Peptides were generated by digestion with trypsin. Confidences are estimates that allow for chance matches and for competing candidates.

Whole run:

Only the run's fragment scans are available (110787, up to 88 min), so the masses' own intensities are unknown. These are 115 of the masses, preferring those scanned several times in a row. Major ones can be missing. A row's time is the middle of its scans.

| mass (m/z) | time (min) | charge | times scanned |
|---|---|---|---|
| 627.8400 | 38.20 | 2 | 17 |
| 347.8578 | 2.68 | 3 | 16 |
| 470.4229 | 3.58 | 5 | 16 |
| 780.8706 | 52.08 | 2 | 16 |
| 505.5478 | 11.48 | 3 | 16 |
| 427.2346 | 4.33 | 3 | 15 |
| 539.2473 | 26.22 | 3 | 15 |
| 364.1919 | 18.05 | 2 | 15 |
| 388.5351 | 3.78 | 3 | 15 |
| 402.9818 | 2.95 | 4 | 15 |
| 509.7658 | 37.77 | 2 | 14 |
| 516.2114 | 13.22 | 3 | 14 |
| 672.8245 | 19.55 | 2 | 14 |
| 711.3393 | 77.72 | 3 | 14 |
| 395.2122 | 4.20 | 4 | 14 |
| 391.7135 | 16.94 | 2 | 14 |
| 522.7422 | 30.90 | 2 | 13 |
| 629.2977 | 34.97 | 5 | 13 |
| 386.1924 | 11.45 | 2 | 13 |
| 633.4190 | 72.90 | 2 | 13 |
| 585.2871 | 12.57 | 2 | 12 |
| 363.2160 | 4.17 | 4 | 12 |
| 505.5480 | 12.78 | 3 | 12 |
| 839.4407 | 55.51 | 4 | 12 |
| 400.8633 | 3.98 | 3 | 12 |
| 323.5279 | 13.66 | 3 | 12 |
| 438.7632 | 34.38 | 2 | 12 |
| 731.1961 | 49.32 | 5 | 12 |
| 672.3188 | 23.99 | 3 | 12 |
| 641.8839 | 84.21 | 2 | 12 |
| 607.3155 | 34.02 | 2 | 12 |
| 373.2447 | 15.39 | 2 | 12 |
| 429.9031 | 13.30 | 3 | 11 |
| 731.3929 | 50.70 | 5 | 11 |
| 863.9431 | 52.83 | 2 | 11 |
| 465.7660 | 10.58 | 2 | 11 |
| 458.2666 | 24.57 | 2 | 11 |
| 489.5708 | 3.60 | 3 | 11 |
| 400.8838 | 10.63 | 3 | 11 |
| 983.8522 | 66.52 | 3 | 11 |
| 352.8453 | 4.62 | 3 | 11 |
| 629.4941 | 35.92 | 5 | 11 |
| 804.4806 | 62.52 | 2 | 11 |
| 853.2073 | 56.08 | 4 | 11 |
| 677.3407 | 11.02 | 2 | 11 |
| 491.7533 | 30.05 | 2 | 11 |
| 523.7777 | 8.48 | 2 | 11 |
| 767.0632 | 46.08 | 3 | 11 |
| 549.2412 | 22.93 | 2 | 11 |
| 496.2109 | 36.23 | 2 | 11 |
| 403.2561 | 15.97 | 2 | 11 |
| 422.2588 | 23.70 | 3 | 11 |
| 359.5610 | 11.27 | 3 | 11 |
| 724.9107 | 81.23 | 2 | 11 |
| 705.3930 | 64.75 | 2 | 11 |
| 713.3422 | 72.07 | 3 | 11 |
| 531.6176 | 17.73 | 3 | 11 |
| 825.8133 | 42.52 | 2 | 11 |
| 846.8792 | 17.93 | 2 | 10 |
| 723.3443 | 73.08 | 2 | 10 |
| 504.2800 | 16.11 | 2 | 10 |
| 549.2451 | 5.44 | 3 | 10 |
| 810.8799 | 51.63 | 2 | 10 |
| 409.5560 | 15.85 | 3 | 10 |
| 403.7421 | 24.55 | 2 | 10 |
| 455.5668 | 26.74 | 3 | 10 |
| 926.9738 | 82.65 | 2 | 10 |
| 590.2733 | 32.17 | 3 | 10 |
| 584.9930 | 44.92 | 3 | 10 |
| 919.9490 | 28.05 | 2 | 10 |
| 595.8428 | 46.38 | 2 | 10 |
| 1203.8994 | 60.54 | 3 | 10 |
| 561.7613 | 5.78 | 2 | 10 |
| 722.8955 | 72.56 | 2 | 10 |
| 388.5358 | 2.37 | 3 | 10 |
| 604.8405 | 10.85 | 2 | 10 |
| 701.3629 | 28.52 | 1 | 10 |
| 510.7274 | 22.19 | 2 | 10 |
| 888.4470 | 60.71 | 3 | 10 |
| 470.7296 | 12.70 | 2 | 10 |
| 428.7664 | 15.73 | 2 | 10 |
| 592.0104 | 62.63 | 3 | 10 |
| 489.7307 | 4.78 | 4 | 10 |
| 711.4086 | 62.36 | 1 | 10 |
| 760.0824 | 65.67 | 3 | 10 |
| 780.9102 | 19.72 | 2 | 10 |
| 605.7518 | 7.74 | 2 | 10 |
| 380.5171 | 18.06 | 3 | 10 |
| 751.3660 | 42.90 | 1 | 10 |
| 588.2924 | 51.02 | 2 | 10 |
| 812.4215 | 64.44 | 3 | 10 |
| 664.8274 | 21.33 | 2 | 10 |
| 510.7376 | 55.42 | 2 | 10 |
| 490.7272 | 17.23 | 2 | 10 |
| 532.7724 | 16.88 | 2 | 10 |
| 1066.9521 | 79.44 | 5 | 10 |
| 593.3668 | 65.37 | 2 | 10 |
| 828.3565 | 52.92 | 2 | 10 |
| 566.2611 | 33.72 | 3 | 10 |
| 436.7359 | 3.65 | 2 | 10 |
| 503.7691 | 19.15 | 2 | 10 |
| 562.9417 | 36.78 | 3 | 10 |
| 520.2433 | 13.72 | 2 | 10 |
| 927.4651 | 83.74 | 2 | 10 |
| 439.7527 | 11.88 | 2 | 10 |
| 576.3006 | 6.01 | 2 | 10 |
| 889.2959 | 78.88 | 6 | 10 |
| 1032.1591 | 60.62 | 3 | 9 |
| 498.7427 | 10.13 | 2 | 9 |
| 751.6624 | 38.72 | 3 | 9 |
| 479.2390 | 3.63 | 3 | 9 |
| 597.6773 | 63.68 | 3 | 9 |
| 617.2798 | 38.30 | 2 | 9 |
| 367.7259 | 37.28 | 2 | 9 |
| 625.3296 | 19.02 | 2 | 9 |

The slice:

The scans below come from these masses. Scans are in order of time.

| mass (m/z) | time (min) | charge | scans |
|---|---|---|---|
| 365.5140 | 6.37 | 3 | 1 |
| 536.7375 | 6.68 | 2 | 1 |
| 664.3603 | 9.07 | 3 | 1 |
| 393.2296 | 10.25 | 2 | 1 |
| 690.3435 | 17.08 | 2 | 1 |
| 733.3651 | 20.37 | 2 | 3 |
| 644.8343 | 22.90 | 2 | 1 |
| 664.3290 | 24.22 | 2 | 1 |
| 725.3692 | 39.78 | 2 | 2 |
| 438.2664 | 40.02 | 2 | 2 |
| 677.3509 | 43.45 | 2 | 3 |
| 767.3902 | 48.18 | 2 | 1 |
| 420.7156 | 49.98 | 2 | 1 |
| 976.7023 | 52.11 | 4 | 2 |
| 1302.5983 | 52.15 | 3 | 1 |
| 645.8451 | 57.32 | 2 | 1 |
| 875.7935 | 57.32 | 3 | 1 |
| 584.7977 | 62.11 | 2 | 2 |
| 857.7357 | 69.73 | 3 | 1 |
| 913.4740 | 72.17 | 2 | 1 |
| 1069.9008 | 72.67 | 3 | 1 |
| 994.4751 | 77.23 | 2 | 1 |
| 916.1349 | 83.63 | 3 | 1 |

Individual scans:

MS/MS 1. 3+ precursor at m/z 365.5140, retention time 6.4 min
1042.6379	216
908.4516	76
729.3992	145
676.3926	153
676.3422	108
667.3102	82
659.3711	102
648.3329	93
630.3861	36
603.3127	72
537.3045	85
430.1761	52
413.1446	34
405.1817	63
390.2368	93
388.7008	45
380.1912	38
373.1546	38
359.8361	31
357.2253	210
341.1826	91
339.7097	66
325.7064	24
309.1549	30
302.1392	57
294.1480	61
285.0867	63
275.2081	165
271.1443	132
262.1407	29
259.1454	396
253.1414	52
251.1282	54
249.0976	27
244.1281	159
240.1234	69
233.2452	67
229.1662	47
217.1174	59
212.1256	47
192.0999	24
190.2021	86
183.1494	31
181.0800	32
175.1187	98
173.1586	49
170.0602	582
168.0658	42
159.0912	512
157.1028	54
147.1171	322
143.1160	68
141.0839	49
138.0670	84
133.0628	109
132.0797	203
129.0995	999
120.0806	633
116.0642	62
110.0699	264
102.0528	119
Candidate sequences:
1. WDQQFDKK (99%)
Peak annotations: imm. F 120.0806, imm. W 159.0912, y2+ 275.2081, p-NH3+++ 359.8361, y6-NH3++ 388.7008, y3+ 390.2368, b3-NH3+ 413.1446, b3+ 430.1761, y4+ 537.3045, y5-NH3+ 648.3329, y7+ 908.4516

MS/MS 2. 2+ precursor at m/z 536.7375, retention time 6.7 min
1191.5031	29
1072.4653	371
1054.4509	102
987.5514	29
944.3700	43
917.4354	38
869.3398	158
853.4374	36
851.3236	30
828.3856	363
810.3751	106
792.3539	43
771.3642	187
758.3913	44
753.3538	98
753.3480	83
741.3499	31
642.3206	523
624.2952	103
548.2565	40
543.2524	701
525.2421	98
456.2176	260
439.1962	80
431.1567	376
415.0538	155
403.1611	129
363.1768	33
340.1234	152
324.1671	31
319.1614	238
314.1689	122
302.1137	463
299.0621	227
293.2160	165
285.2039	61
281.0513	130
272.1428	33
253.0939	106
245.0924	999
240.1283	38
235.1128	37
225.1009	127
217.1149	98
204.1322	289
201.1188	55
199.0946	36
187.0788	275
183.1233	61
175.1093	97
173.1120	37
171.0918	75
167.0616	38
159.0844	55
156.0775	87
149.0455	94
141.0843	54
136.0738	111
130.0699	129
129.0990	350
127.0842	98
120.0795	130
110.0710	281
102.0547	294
Candidate sequences:
1. FD[Dehydrated]GEVSHDGK (90%)
Peak annotations: imm. E 102.0547, imm. H 110.0710, imm. F 120.0795, y2+ 204.1322, b2+ 245.0924, HD internal 253.0939, b3+ 302.1137, y3+ 319.1614, VSH internal 324.1671, SHD internal 340.1234, a4+ 403.1611, b4+ 431.1567, y4-NH3+ 439.1962, y4+ 456.2176, y5-H2O+ 525.2421, y5+ 543.2524, y6+ 642.3206, y7-H2O+ 753.3538, y7+ 771.3642, y8-H2O+ 810.3751, y8+ 828.3856, b8+ 869.3398, p+ 1072.4653

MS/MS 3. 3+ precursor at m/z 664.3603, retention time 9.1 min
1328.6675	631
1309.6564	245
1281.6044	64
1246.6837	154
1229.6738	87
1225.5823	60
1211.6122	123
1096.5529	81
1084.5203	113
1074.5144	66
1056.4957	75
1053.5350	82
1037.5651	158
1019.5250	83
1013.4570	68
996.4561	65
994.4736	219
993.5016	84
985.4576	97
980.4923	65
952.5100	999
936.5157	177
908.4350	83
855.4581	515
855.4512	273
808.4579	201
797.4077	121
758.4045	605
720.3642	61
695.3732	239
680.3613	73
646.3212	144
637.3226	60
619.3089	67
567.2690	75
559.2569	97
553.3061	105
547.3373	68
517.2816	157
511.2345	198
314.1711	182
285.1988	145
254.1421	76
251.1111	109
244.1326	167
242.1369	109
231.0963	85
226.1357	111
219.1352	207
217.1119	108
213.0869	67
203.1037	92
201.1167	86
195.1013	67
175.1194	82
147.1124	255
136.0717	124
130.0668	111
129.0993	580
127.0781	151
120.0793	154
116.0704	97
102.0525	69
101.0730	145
Candidate sequences:
1. KPPTAAELQTPPPPQSTTK isolated at M+2 (90%)
Peak annotations: y2-NH3++ 116.0704, y1+ 147.1124, AEL internal 314.1711, b7+ 695.3732, y7+ 758.4045, b8+ 808.4579, y8+ 855.4581, b9+ 936.5157, y9+ 952.5100, b10+ 1037.5651

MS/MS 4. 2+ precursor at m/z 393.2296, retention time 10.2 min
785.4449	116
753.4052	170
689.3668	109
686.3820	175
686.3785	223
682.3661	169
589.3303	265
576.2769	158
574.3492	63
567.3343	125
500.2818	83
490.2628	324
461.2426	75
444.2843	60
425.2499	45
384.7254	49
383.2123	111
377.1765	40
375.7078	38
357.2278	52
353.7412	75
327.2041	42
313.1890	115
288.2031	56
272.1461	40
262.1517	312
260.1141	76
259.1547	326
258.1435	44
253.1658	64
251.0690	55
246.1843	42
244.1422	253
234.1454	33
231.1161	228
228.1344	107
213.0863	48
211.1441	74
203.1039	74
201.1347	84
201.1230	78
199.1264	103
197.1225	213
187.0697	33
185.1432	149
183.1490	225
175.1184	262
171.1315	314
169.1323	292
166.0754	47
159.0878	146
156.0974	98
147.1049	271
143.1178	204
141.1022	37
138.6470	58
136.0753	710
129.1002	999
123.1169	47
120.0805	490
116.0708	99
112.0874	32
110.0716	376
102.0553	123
Candidate sequences:
1. VPVLDSR (99%)
Peak annotations: imm. R-NH3 112.0874, a2+ 169.1323, y1+ 175.1184, y2-H2O+ 244.1422, y2+ 262.1517, y3+ 377.1765, y4+ 490.2628, y5+ 589.3303, y6+ 686.3820

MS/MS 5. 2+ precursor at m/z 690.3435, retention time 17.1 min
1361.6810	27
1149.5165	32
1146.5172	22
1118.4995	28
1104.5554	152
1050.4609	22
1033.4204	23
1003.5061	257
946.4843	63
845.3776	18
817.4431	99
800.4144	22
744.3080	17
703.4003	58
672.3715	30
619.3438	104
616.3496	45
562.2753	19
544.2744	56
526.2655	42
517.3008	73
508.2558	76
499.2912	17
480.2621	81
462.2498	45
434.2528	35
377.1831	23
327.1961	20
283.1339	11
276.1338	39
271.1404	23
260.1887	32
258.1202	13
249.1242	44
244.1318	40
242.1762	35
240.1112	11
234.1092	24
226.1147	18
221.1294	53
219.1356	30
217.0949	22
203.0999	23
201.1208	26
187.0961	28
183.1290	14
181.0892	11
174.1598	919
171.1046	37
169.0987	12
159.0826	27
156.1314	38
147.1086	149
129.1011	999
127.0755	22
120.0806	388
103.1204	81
Candidate sequences:
1. GAFTGENSVEQIK (99%)
Peak annotations: imm. F 120.0806, y1-H2O+ 129.1011, b3+ 276.1338, b4+ 377.1831, y4-H2O+ 499.2912, y4+ 517.3008, y6+ 703.4003, y7-NH3+ 800.4144, y7+ 817.4431, b9-H2O+ 845.3776, y8+ 946.4843, y9+ 1003.5061, y10+ 1104.5554

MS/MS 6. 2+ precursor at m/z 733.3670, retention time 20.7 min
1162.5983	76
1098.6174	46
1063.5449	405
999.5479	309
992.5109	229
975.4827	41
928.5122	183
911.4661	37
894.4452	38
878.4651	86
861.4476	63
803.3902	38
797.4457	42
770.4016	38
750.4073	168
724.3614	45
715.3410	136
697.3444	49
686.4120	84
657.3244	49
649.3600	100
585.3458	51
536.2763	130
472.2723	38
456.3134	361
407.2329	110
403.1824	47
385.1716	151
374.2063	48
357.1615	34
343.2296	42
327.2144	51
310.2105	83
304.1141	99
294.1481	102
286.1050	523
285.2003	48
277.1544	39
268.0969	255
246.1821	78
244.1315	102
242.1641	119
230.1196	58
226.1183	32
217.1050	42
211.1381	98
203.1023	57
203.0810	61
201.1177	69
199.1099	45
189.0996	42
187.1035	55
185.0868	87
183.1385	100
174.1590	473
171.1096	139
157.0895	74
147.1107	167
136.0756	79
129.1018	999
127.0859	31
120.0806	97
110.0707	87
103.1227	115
Candidate sequences:
1. DSTVANQTLELM[Oxidation]K (99%)
Peak annotations: y1-H2O+ 129.1018, y1+ 147.1107, b3-H2O+ 286.1050, y2+ 294.1481, b3+ 304.1141, b4-H2O+ 385.1716, b4+ 403.1824, y3+ 407.2329, y4+ 536.2763, y5+ 649.3600, y6-CH4SO+ 686.4120, p-H2O++ 724.3614, y6+ 750.4073, y7+ 878.4651, y8-CH4SO+ 928.5122, y8-NH3+ 975.4827, y8+ 992.5109, y9-CH4SO+ 999.5479, y9+ 1063.5449, y10-CH4SO+ 1098.6174

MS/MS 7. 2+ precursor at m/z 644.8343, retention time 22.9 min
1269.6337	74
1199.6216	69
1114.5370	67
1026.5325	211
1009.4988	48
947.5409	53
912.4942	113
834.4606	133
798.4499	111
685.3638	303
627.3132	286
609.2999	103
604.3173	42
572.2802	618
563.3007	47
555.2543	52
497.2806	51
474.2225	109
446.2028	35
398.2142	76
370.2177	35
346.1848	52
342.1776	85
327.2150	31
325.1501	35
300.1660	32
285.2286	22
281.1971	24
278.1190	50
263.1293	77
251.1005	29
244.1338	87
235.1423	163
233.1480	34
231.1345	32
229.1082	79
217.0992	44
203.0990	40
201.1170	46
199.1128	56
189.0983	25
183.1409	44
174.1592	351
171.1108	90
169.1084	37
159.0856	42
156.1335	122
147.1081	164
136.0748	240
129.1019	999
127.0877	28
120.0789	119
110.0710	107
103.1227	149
Candidate sequences:
1. VYNNLLPEGNR (99%)
Peak annotations: imm. Y 136.0748, a2+ 235.1423, NNL internal 342.1776, y3+ 346.1848, y5-NH3+ 555.2543, y5+ 572.2802, b5+ 604.3173, y6+ 685.3638, y7+ 798.4499, y8+ 912.4942, y9-NH3+ 1009.4988, y9+ 1026.5325

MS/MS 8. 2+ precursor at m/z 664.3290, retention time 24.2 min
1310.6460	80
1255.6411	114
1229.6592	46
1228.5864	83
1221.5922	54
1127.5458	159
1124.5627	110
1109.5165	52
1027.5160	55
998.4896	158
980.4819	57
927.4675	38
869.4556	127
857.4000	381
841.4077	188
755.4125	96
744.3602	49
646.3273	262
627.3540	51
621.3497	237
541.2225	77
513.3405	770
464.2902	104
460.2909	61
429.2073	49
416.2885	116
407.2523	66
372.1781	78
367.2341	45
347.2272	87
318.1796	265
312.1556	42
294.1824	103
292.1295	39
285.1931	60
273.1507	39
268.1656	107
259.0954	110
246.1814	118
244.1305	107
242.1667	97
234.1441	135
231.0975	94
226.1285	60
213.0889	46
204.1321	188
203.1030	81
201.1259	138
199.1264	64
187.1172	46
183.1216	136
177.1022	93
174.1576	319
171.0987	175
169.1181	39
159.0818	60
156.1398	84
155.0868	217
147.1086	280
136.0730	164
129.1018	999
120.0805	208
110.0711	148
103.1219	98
Candidate sequences:
1. VTEENYQFLGK (99%)
Peak annotations: imm. F 120.0805, y1-H2O+ 129.1018, imm. Y 136.0730, b2+ 201.1259, y2+ 204.1321, b3-H2O+ 312.1556, y4+ 464.2902, y6+ 755.4125, y7+ 869.4556, y8-H2O+ 980.4819, y8+ 998.4896, y9-H2O+ 1109.5165, y9+ 1127.5458, y10+ 1228.5864

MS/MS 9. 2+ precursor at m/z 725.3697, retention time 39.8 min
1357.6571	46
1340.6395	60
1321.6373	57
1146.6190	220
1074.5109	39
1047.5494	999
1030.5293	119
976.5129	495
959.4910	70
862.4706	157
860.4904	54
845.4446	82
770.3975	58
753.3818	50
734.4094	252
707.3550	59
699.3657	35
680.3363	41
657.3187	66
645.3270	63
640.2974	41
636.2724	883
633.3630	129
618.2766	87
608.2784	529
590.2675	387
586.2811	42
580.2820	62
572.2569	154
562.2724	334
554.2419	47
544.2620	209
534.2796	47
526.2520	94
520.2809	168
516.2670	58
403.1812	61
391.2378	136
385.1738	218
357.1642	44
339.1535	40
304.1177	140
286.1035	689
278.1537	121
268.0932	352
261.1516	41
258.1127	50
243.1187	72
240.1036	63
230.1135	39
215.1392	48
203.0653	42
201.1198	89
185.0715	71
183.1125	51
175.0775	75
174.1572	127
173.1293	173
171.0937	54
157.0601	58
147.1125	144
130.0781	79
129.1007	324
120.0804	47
Against scan 6, this peptide measures about 15.99 Da lighter. Shared peaks include scan 6's b3+, b4+ and y1+. Shifted by that mass: that scan's y2+ to 278.1537, y3+ to 391.2378, y4+ to 520.2809, y5+ to 633.3630, y6+ to 734.4094.
Candidate sequences:
1. DSTVANQTLELMK (99%)
Peak annotations: y1-H2O+ 129.1007, y1+ 147.1125, b2+ 203.0653, TL internal 215.1392, QT internal 230.1135, y2+ 278.1537, b3-H2O+ 286.1035, b3+ 304.1177, b4-H2O+ 385.1738, y3+ 391.2378, b4+ 403.1812, y4+ 520.2809, y5+ 633.3630, y6+ 734.4094, y7-NH3+ 845.4446, y7+ 862.4706, y8-NH3+ 959.4910, y8+ 976.5129, y9-NH3+ 1030.5293, y9+ 1047.5494, y10+ 1146.6190

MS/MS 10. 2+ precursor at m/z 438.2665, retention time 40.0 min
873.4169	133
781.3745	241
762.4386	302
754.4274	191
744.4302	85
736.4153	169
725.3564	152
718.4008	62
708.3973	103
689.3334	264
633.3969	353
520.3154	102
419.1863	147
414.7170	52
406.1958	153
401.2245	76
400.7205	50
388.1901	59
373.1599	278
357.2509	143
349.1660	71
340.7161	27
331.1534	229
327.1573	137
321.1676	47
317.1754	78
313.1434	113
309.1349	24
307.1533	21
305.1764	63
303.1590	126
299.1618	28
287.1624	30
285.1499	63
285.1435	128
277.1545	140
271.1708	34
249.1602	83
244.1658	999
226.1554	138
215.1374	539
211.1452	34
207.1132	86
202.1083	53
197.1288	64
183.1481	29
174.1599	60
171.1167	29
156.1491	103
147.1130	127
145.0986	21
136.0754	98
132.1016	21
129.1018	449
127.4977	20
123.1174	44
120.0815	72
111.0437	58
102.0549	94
Candidate sequences:
1. LELYLPK (98%)
Peak annotations: imm. E 102.0549, y1-H2O+ 129.1018, imm. Y 136.0754, y1+ 147.1130, a2+ 215.1374, y2-H2O+ 226.1554, y2+ 244.1658, y3+ 357.2509, ELY-H2O internal 388.1901, ELY internal 406.1958, y4+ 520.3154, y5+ 633.3969, y6-H2O+ 744.4302, y6+ 762.4386

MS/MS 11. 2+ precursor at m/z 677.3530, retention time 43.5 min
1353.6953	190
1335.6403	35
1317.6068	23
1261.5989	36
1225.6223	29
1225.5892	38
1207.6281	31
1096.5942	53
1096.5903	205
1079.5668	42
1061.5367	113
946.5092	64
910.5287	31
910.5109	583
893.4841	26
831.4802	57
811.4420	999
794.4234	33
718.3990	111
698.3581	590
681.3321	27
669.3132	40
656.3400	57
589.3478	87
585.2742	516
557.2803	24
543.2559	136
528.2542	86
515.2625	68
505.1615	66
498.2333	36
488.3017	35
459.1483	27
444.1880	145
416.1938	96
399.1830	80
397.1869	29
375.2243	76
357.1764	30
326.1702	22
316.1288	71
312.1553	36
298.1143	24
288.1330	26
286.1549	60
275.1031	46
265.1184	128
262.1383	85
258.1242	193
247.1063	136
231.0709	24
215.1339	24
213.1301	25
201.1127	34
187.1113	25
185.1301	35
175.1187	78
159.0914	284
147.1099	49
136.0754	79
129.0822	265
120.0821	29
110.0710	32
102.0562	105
Candidate sequences:
1. GAEWVILGHSER (90%)
Peak annotations: imm. E 102.0562, imm. H 110.0710, imm. W 159.0914, y1+ 175.1187, WV internal 286.1549, EW-CO internal 288.1330, EW internal 316.1288, a4+ 416.1938, b4+ 444.1880, a5+ 515.2625, y4+ 528.2542, b5+ 543.2559, y5+ 585.2742, b6+ 656.3400, y6-NH3+ 681.3321, y6+ 698.3581, y7-NH3+ 794.4234, y7+ 811.4420, y8-NH3+ 893.4841, y8+ 910.5109, y9-NH3+ 1079.5668, y9+ 1096.5903, y10-H2O+ 1207.6281, y10+ 1225.6223, p+ 1353.6953

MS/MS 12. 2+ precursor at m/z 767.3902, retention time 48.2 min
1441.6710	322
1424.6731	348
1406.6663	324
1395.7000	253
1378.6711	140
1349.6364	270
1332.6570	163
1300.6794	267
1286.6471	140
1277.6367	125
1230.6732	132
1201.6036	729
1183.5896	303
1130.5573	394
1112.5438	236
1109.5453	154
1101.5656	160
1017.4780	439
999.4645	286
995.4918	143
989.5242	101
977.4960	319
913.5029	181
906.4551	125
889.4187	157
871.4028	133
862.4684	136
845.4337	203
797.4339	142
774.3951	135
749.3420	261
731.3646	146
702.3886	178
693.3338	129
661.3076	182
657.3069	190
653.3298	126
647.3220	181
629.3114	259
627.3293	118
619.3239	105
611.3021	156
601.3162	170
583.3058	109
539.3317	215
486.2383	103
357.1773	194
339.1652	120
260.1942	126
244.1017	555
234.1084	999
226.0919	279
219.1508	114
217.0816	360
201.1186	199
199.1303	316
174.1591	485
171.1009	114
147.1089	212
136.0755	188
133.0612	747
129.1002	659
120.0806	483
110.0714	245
Candidate sequences:
1. ENLFFTHQLAVTN (98%)
Peak annotations: imm. H 110.0714, imm. F 120.0806, y1+ 133.0612, y2-NH3+ 217.0816, y2+ 234.1084, b3-H2O+ 339.1652, b3+ 357.1773, b4-H2O+ 486.2383, b7-H2O+ 871.4028, b7+ 889.4187, b8-H2O+ 999.4645, b8+ 1017.4780, b9-H2O+ 1112.5438, b9+ 1130.5573, b10-H2O+ 1183.5896, b10+ 1201.6036, b11+ 1300.6794

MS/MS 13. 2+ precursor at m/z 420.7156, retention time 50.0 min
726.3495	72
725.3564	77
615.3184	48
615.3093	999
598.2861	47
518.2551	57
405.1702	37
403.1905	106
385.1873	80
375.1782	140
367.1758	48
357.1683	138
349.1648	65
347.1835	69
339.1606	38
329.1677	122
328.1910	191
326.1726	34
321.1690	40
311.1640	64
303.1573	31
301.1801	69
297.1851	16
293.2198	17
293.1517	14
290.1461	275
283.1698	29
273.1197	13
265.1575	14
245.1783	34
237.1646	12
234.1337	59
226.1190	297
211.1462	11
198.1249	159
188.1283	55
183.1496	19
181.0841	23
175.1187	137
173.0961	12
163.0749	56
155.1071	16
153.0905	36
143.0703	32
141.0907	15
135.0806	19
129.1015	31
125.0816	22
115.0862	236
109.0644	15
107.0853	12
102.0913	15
Candidate sequences:
1. PQPLDDR (99%)
Peak annotations: y1+ 175.1187, a2+ 198.1249, b2+ 226.1190, y2-NH3+ 273.1197, y2+ 290.1461, PLD internal 326.1726, y3+ 405.1702, y4+ 518.2551, y5-NH3+ 598.2861, y5+ 615.3093, y6-H2O+ 725.3564, y6-NH3+ 726.3495

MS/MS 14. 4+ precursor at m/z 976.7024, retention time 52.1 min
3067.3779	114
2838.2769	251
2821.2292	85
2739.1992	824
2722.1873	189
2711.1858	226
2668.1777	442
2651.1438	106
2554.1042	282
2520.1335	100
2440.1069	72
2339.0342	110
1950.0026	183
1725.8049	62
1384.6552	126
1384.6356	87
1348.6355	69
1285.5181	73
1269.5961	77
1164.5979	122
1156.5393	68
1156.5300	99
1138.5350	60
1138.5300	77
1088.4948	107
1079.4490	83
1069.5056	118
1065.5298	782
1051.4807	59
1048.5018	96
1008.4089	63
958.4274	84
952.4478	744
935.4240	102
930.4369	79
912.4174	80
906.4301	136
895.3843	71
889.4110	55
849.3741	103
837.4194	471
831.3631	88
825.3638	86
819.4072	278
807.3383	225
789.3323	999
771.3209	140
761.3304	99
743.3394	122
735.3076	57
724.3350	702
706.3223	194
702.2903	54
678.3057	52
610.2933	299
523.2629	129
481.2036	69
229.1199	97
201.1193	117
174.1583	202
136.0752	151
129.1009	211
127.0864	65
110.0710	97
Candidate sequences:
1. GPSQAQHISYSLDGGYTFEHYTDNAVLDINSSNFR (90%)
Peak annotations: imm. H 110.0710, a2+ 127.0864, imm. Y 136.0752, LD internal 229.1199, y4+ 523.2629, y5+ 610.2933, b7+ 706.3223, y6+ 724.3350, b8+ 819.4072, y7+ 837.4194, b9-NH3+ 889.4110, b9+ 906.4301, y8-NH3+ 935.4240, y8+ 952.4478, y9-NH3+ 1048.5018, b10-H2O+ 1051.4807, y9+ 1065.5298, b10+ 1069.5056, b20++ 1088.4948, b11-H2O+ 1138.5300, b11+ 1156.5393, y10+ 1164.5979, b13+ 1384.6552, b21+ 2339.0342, b22+ 2440.1069, y22+ 2520.1335, b24-H2O+ 2651.1438, b25-H2O+ 2722.1873, b26-H2O+ 2821.2292, b28+ 3067.3779

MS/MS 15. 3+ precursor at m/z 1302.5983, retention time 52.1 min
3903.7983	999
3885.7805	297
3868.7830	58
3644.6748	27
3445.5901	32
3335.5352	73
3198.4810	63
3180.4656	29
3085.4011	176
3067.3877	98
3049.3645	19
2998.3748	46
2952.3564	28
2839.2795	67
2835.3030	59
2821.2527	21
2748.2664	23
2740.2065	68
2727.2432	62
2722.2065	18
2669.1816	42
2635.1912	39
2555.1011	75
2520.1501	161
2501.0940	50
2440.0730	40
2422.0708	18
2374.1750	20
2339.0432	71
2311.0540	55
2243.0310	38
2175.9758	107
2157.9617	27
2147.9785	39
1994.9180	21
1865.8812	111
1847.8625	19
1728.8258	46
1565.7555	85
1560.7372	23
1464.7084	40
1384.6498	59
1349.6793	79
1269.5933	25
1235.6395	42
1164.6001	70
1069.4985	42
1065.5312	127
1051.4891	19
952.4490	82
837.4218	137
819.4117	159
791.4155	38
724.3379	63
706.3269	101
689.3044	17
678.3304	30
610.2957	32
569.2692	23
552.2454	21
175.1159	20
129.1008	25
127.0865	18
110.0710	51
Candidate sequences:
1. GPSQAQHISYSLDGGYTFEHYTDNAVLDINSSNFR isolated at M+2 (99%)
Peak annotations: imm. H 110.0710, a2+ 127.0865, y1+ 175.1159, b6-NH3+ 552.2454, b6+ 569.2692, y5+ 610.2957, a7+ 678.3304, b7-NH3+ 689.3044, b7+ 706.3269, y6+ 724.3379, a8+ 791.4155, b8+ 819.4117, y7+ 837.4218, y8+ 952.4490, b10-H2O+ 1051.4891, y9+ 1065.5312, b10+ 1069.4985, y10+ 1164.6001, y11+ 1235.6395, y12+ 1349.6793, b13+ 1384.6498, y13+ 1464.7084, y14+ 1565.7555, y15+ 1728.8258, y16-H2O+ 1847.8625, y16+ 1865.8812, y17+ 1994.9180, a20+ 2147.9785, b20-H2O+ 2157.9617, b20+ 2175.9758, y19+ 2243.0310, a21+ 2311.0540, b21+ 2339.0432, b22-H2O+ 2422.0708, b22+ 2440.0730, y22+ 2520.1501, b23+ 2555.1011, y23+ 2635.1912, b24+ 2669.1816, b25-H2O+ 2722.2065, b25+ 2740.2065, y24+ 2748.2664, b26-H2O+ 2821.2527, y25+ 2835.3030, b26+ 2839.2795, b27+ 2952.3564, y26+ 2998.3748, b28-H2O+ 3049.3645, b28+ 3067.3877, y27+ 3085.4011, b29+ 3180.4656, y28+ 3198.4810, y29+ 3335.5352, y30-H2O+ 3445.5901, y32-H2O+ 3644.6748, p+ 3903.7983

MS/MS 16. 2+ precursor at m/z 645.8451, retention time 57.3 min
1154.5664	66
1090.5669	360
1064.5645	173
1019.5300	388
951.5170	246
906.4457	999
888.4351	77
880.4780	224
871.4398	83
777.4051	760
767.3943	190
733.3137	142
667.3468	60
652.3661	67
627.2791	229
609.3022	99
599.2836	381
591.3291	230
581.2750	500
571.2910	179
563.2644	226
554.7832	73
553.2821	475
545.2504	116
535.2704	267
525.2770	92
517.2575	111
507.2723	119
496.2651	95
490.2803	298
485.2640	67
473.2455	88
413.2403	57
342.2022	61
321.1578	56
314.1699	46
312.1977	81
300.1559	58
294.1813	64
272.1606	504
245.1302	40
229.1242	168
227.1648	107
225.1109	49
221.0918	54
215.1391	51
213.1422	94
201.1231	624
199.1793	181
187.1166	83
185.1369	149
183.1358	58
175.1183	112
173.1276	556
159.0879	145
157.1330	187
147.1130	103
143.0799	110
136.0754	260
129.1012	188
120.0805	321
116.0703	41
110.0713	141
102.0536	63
Candidate sequences:
1. SLAIEWTPFAR (99%)
Peak annotations: imm. E 102.0536, imm. F 120.0805, a2+ 173.1276, y1+ 175.1183, b2+ 201.1231, PF internal 245.1302, b3+ 272.1606, AIE internal 314.1699, y4-NH3+ 473.2455, y4+ 490.2803, y5+ 591.3291, y6+ 777.4051, y7-H2O+ 888.4351, y7+ 906.4457, y8+ 1019.5300, y9+ 1090.5669

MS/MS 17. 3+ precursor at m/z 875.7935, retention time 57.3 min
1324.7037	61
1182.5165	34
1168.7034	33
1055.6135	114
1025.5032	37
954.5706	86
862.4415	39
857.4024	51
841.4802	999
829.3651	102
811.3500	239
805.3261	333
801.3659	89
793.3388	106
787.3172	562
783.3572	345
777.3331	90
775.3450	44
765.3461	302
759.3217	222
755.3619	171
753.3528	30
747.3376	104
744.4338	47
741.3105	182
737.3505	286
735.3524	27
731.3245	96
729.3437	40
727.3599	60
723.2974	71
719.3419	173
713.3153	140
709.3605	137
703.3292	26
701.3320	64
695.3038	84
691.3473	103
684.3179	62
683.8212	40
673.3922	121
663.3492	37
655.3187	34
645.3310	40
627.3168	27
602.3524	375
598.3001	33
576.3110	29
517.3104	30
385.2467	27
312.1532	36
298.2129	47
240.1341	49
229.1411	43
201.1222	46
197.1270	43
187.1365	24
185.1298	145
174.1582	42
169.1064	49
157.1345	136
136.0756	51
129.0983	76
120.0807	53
Candidate sequences:
1. AIISGSADFYSNTGALTLPAAPGSLTK isolated at M+2 (85%)
Peak annotations: imm. F 120.0807, imm. Y 136.0756, a2+ 157.1345, b2+ 185.1298, PAA internal 240.1341, b3+ 298.2129, b4+ 385.2467, y6+ 602.3524, y7+ 673.3922, y8+ 744.4338, y9+ 841.4802, b9+ 862.4415, y10+ 954.5706, b10+ 1025.5032, y11+ 1055.6135, y12+ 1168.7034

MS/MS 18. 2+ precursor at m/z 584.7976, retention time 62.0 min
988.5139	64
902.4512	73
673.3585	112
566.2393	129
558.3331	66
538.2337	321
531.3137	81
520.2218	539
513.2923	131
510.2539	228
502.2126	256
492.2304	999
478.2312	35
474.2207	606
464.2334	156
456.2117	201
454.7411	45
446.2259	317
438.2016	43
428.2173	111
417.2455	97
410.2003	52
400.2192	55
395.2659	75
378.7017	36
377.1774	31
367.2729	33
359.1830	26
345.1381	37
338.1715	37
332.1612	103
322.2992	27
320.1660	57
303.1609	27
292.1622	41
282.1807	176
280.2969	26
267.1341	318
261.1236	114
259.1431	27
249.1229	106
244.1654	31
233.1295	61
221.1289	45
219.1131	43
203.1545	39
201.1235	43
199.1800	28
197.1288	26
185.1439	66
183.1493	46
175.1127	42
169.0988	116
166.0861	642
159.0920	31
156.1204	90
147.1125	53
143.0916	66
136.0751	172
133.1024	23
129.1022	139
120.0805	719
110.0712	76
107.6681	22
Candidate sequences:
1. YPALLDTGATF (99%)
Peak annotations: imm. F 120.0805, imm. Y 136.0751, y1+ 166.0861, a2+ 233.1295, y2-H2O+ 249.1229, b2+ 261.1236, y2+ 267.1341, PAL internal 282.1807, b3+ 332.1612, y3+ 338.1715, DTGA internal 345.1381, y4-H2O+ 377.1774, PALL internal 395.2659, y5-H2O+ 478.2312, b5+ 558.3331, b6+ 673.3585

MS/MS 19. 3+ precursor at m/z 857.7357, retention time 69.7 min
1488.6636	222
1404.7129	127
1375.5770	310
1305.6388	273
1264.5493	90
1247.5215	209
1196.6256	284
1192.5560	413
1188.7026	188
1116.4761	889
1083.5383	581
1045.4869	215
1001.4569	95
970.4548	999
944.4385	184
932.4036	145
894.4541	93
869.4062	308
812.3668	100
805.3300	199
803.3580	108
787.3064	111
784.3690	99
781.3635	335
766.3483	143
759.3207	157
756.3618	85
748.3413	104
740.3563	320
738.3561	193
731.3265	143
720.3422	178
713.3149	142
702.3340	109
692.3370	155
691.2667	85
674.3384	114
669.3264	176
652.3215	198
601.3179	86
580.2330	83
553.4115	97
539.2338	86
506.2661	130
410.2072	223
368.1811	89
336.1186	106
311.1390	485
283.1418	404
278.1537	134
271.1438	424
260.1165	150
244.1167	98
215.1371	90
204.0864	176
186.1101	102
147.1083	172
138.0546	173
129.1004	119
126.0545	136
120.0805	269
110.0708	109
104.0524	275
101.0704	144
Candidate sequences:
1. MVHNGIEYGDMQLITEAYDIMK (99%)
Peak annotations: imm. Q 101.0704, imm. M 104.0524, imm. H 110.0708, IT internal 215.1371, y2+ 278.1537, YGD internal 336.1186, b3+ 368.1811, y4+ 506.2661, b5+ 539.2338, b6+ 652.3215, y5+ 669.3264, y6+ 740.3563, b7+ 781.3635, y7+ 869.4062, b8+ 944.4385, y8+ 970.4548, b9+ 1001.4569, y18++ 1045.4869, y9+ 1083.5383, b10+ 1116.4761, y10+ 1196.6256, b11+ 1247.5215, b12+ 1375.5770, b13+ 1488.6636

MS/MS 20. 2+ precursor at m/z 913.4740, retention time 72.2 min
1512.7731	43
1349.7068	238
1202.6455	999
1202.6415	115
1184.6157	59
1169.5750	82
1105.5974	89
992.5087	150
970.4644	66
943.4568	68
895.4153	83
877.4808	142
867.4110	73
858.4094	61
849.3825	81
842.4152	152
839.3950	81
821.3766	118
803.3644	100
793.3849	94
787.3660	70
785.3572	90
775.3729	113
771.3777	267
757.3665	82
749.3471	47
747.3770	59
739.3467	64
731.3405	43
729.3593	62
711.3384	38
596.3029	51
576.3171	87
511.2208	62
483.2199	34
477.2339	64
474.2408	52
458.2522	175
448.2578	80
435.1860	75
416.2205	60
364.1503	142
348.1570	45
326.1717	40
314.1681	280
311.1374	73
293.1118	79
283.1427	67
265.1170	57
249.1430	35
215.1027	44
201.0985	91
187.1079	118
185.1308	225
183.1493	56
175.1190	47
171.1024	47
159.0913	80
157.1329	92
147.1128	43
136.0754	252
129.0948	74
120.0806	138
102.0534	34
Candidate sequences:
1. IAEYFPLDSTIQGMLK (99%)
Peak annotations: imm. E 102.0534, imm. F 120.0806, imm. Y 136.0754, y1+ 147.1128, a2+ 157.1329, b2+ 185.1308, EY-CO internal 265.1170, YF-CO internal 283.1427, EY internal 293.1118, YF internal 311.1374, b3+ 314.1681, PLD internal 326.1717, AEY internal 364.1503, y4+ 448.2578, b4+ 477.2339, AEYF internal 511.2208, y5+ 576.3171, y8+ 877.4808, y9+ 992.5087, y10+ 1105.5974, y11+ 1202.6455, y12+ 1349.7068, y13+ 1512.7731

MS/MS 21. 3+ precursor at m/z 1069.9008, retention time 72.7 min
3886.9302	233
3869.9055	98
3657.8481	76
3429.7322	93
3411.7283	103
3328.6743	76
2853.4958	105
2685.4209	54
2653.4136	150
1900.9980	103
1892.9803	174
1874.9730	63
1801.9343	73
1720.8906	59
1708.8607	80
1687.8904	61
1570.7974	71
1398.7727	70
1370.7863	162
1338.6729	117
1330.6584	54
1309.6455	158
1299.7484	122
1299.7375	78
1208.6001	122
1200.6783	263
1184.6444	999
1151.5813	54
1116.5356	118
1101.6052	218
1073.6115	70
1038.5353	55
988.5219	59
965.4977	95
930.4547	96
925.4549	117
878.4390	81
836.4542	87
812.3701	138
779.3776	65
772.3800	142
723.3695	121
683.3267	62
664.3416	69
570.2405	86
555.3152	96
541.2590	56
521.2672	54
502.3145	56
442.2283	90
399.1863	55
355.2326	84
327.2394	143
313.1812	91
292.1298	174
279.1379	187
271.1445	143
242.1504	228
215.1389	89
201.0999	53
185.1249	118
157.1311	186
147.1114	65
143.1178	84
Candidate sequences:
1. AIGIAEPLSLHVDTYGTATIPDEEVIEIIK (90%)
Peak annotations: y1+ 147.1114, a2+ 157.1311, b2+ 185.1249, b3+ 242.1504, a4+ 327.2394, b4+ 355.2326, y4+ 502.3145, b6+ 555.3152, PDEEV internal 570.2405, PDEEVI internal 683.3267, y10+ 1184.6444, y12+ 1398.7727, b17-H2O+ 1720.8906, y17-NH3+ 1874.9730, b19-H2O+ 1892.9803, y24+ 2653.4136, y26+ 2853.4958

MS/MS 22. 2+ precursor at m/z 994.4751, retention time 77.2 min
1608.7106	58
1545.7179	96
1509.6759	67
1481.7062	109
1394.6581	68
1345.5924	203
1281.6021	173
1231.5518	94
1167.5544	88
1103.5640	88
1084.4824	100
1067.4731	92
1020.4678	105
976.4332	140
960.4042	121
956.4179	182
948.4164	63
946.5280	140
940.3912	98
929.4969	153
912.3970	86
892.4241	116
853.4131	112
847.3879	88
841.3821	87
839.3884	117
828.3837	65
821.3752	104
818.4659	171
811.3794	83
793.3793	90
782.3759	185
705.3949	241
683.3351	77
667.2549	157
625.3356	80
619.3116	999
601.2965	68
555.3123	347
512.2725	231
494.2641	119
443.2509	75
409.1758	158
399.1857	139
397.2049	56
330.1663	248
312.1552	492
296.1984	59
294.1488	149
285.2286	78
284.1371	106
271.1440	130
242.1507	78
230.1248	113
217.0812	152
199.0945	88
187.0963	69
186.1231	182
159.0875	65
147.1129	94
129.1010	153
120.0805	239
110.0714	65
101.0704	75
Candidate sequences:
1. DTILSINFQCAYPLDM[Oxidation]K (99%)
Peak annotations: imm. Q 101.0704, imm. F 120.0805, y1-H2O+ 129.1010, y1+ 147.1129, b2+ 217.0812, y2+ 294.1488, b3-H2O+ 312.1552, b3+ 330.1663, y3+ 409.1758, b4+ 443.2509, b5-H2O+ 512.2725, y5-CH4SO+ 555.3123, y5-H2O+ 601.2965, y5+ 619.3116, y6+ 782.3759, y7+ 853.4131, y8-CH4SO+ 892.4241, y8+ 956.4179, y9+ 1084.4824, y10-CH4SO+ 1167.5544, y10+ 1231.5518, y11-CH4SO+ 1281.6021, y11+ 1345.5924, y13-CH4SO+ 1481.7062, y13+ 1545.7179

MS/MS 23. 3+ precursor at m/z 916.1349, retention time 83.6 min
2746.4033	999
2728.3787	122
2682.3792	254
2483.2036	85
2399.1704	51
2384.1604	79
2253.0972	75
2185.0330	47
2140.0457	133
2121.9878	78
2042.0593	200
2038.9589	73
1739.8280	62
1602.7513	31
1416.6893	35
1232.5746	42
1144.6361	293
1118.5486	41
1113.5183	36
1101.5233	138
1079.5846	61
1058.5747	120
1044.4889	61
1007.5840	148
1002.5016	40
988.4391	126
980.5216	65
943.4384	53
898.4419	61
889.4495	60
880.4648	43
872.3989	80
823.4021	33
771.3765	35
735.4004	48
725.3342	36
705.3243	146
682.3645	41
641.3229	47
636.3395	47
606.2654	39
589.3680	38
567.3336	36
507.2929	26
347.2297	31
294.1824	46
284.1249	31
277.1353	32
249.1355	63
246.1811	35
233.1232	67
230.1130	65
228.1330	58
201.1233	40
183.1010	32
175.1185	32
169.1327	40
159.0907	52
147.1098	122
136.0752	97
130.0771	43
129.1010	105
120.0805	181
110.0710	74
Candidate sequences:
1. KGSM[Oxidation]ADVPADLMEQIHGLETLFTVK (99%)
Peak annotations: imm. H 110.0710, imm. F 120.0805, y1-H2O+ 129.1010, y2+ 246.1811, PAD internal 284.1249, y3+ 347.2297, y5-H2O+ 589.3680, b6+ 606.2654, b7-CH4SO+ 641.3229, b7+ 705.3243, b10+ 988.4391, y9+ 1007.5840, b11+ 1101.5233, b21-NH3++ 1118.5486, y10+ 1144.6361, b12+ 1232.5746, b15+ 1602.7513, b16+ 1739.8280, b19+ 2038.9589, y18+ 2042.0593, b20-H2O+ 2121.9878, b21+ 2253.0972, b23-H2O+ 2483.2036

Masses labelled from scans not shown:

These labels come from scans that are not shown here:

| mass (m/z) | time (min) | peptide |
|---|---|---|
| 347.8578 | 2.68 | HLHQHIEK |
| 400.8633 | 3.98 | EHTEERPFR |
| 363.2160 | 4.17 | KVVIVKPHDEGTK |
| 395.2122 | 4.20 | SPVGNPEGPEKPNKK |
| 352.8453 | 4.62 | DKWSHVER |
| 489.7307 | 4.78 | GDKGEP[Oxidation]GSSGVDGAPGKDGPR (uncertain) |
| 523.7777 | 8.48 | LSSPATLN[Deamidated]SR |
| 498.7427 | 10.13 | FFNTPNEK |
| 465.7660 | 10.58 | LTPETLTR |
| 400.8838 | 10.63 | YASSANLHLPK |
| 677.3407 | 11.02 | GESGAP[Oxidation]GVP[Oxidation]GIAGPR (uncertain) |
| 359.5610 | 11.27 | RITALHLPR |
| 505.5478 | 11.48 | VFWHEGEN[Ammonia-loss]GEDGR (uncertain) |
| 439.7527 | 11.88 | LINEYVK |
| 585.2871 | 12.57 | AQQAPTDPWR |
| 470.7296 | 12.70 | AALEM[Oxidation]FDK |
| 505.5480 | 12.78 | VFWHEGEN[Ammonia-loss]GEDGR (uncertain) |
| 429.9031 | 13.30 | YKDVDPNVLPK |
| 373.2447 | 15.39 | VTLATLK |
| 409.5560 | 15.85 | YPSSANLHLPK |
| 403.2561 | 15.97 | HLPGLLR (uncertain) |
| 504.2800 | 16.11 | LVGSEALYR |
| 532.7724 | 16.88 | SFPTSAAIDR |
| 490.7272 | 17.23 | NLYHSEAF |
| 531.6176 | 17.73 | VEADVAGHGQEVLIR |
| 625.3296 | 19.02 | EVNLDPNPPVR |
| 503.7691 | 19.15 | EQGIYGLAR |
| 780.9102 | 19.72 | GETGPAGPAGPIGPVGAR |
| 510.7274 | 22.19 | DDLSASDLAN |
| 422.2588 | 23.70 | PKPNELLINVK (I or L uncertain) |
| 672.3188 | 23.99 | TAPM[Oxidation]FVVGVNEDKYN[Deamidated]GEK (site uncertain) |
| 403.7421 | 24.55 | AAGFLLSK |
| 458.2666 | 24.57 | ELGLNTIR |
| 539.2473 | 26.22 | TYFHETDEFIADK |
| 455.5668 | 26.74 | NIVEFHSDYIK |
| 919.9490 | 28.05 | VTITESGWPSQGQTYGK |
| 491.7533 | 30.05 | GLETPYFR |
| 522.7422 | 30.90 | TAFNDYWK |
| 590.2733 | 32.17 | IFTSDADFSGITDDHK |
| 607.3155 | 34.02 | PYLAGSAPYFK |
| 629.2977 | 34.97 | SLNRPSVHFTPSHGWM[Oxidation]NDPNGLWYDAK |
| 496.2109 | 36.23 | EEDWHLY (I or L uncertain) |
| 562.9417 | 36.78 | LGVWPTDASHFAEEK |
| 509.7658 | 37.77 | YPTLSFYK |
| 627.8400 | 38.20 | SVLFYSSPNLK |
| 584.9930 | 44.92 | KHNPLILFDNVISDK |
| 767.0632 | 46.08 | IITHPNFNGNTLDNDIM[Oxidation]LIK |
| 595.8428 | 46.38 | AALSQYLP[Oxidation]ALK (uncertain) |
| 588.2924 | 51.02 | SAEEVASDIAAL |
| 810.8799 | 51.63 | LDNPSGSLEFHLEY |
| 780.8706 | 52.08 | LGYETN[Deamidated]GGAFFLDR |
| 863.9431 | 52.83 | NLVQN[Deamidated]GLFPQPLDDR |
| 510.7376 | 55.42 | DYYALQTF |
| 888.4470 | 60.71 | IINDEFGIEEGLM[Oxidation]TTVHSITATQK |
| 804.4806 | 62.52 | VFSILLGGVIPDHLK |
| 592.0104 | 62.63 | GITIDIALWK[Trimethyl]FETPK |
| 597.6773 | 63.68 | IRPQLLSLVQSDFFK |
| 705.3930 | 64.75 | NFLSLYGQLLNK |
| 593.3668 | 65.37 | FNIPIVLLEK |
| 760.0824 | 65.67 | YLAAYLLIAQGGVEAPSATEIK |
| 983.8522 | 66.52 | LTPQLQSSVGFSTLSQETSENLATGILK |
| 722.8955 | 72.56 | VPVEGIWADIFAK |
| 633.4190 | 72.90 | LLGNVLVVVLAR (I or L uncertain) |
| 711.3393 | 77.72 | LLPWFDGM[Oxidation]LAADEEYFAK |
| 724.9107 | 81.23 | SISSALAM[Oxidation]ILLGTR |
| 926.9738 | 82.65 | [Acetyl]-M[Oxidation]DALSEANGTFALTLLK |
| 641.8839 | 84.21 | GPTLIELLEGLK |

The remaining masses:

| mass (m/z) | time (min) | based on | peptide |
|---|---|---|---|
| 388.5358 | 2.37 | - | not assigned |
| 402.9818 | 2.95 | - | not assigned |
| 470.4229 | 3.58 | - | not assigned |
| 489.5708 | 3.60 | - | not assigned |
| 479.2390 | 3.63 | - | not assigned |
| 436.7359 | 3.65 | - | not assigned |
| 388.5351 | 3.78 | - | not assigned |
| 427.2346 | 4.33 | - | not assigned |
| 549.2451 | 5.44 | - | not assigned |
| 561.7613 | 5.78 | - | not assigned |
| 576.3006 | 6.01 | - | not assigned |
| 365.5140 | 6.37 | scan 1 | WDQQFDKK |
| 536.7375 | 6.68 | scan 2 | FD[Dehydrated]GEVSHDGK |
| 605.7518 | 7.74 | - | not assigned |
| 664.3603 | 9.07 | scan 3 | KPPTAAELQTPPPPQSTTK isolated at M+2 |
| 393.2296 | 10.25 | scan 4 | VPVLDSR |
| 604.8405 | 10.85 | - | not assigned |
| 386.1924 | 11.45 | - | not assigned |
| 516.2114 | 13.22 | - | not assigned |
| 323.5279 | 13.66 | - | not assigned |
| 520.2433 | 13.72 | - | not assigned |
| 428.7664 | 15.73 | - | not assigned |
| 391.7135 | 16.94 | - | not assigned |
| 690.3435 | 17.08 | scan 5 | GAFTGENSVEQIK |
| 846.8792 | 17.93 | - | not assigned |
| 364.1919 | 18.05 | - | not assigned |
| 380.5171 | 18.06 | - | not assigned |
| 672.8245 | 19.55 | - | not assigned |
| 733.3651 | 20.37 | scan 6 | DSTVANQTLELM[Oxidation]K |
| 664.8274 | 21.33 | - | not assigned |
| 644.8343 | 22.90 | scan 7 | VYNNLLPEGNR |
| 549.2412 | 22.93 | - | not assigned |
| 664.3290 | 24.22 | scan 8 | VTEENYQFLGK |
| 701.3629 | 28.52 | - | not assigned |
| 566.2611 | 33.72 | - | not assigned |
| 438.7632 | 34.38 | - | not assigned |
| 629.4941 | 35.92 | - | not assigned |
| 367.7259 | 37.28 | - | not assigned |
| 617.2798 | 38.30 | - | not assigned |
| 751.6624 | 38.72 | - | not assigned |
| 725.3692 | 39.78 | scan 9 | DSTVANQTLELMK |
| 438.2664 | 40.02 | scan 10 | LELYLPK |
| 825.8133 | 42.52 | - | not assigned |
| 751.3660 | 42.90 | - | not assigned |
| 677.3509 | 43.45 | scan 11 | GAEWVILGHSER |
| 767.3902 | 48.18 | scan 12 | ENLFFTHQLAVTN |
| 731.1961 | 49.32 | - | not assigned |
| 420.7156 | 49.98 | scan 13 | PQPLDDR |
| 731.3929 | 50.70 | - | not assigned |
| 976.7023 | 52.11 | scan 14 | GPSQAQHISYSLDGGYTFEHYTDNAVLDINSSNFR |
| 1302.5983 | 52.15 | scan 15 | GPSQAQHISYSLDGGYTFEHYTDNAVLDINSSNFR isolated at M+2 |
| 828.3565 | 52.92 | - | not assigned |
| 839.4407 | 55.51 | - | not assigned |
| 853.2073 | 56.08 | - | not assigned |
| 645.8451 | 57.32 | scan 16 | SLAIEWTPFAR |
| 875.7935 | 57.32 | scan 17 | AIISGSADFYSNTGALTLPAAPGSLTK isolated at M+2 |
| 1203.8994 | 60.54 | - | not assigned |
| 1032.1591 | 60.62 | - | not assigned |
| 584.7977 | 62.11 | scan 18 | YPALLDTGATF |
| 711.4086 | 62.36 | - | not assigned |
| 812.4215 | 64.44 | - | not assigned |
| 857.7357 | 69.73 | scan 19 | MVHNGIEYGDMQLITEAYDIMK |
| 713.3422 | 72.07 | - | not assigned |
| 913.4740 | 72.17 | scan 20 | IAEYFPLDSTIQGMLK |
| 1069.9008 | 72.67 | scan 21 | AIGIAEPLSLHVDTYGTATIPDEEVIEIIK |
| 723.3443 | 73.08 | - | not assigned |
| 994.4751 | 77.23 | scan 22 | DTILSINFQCAYPLDM[Oxidation]K |
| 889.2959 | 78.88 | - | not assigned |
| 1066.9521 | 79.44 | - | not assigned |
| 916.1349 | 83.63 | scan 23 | KGSM[Oxidation]ADVPADLMEQIHGLETLFTVK |
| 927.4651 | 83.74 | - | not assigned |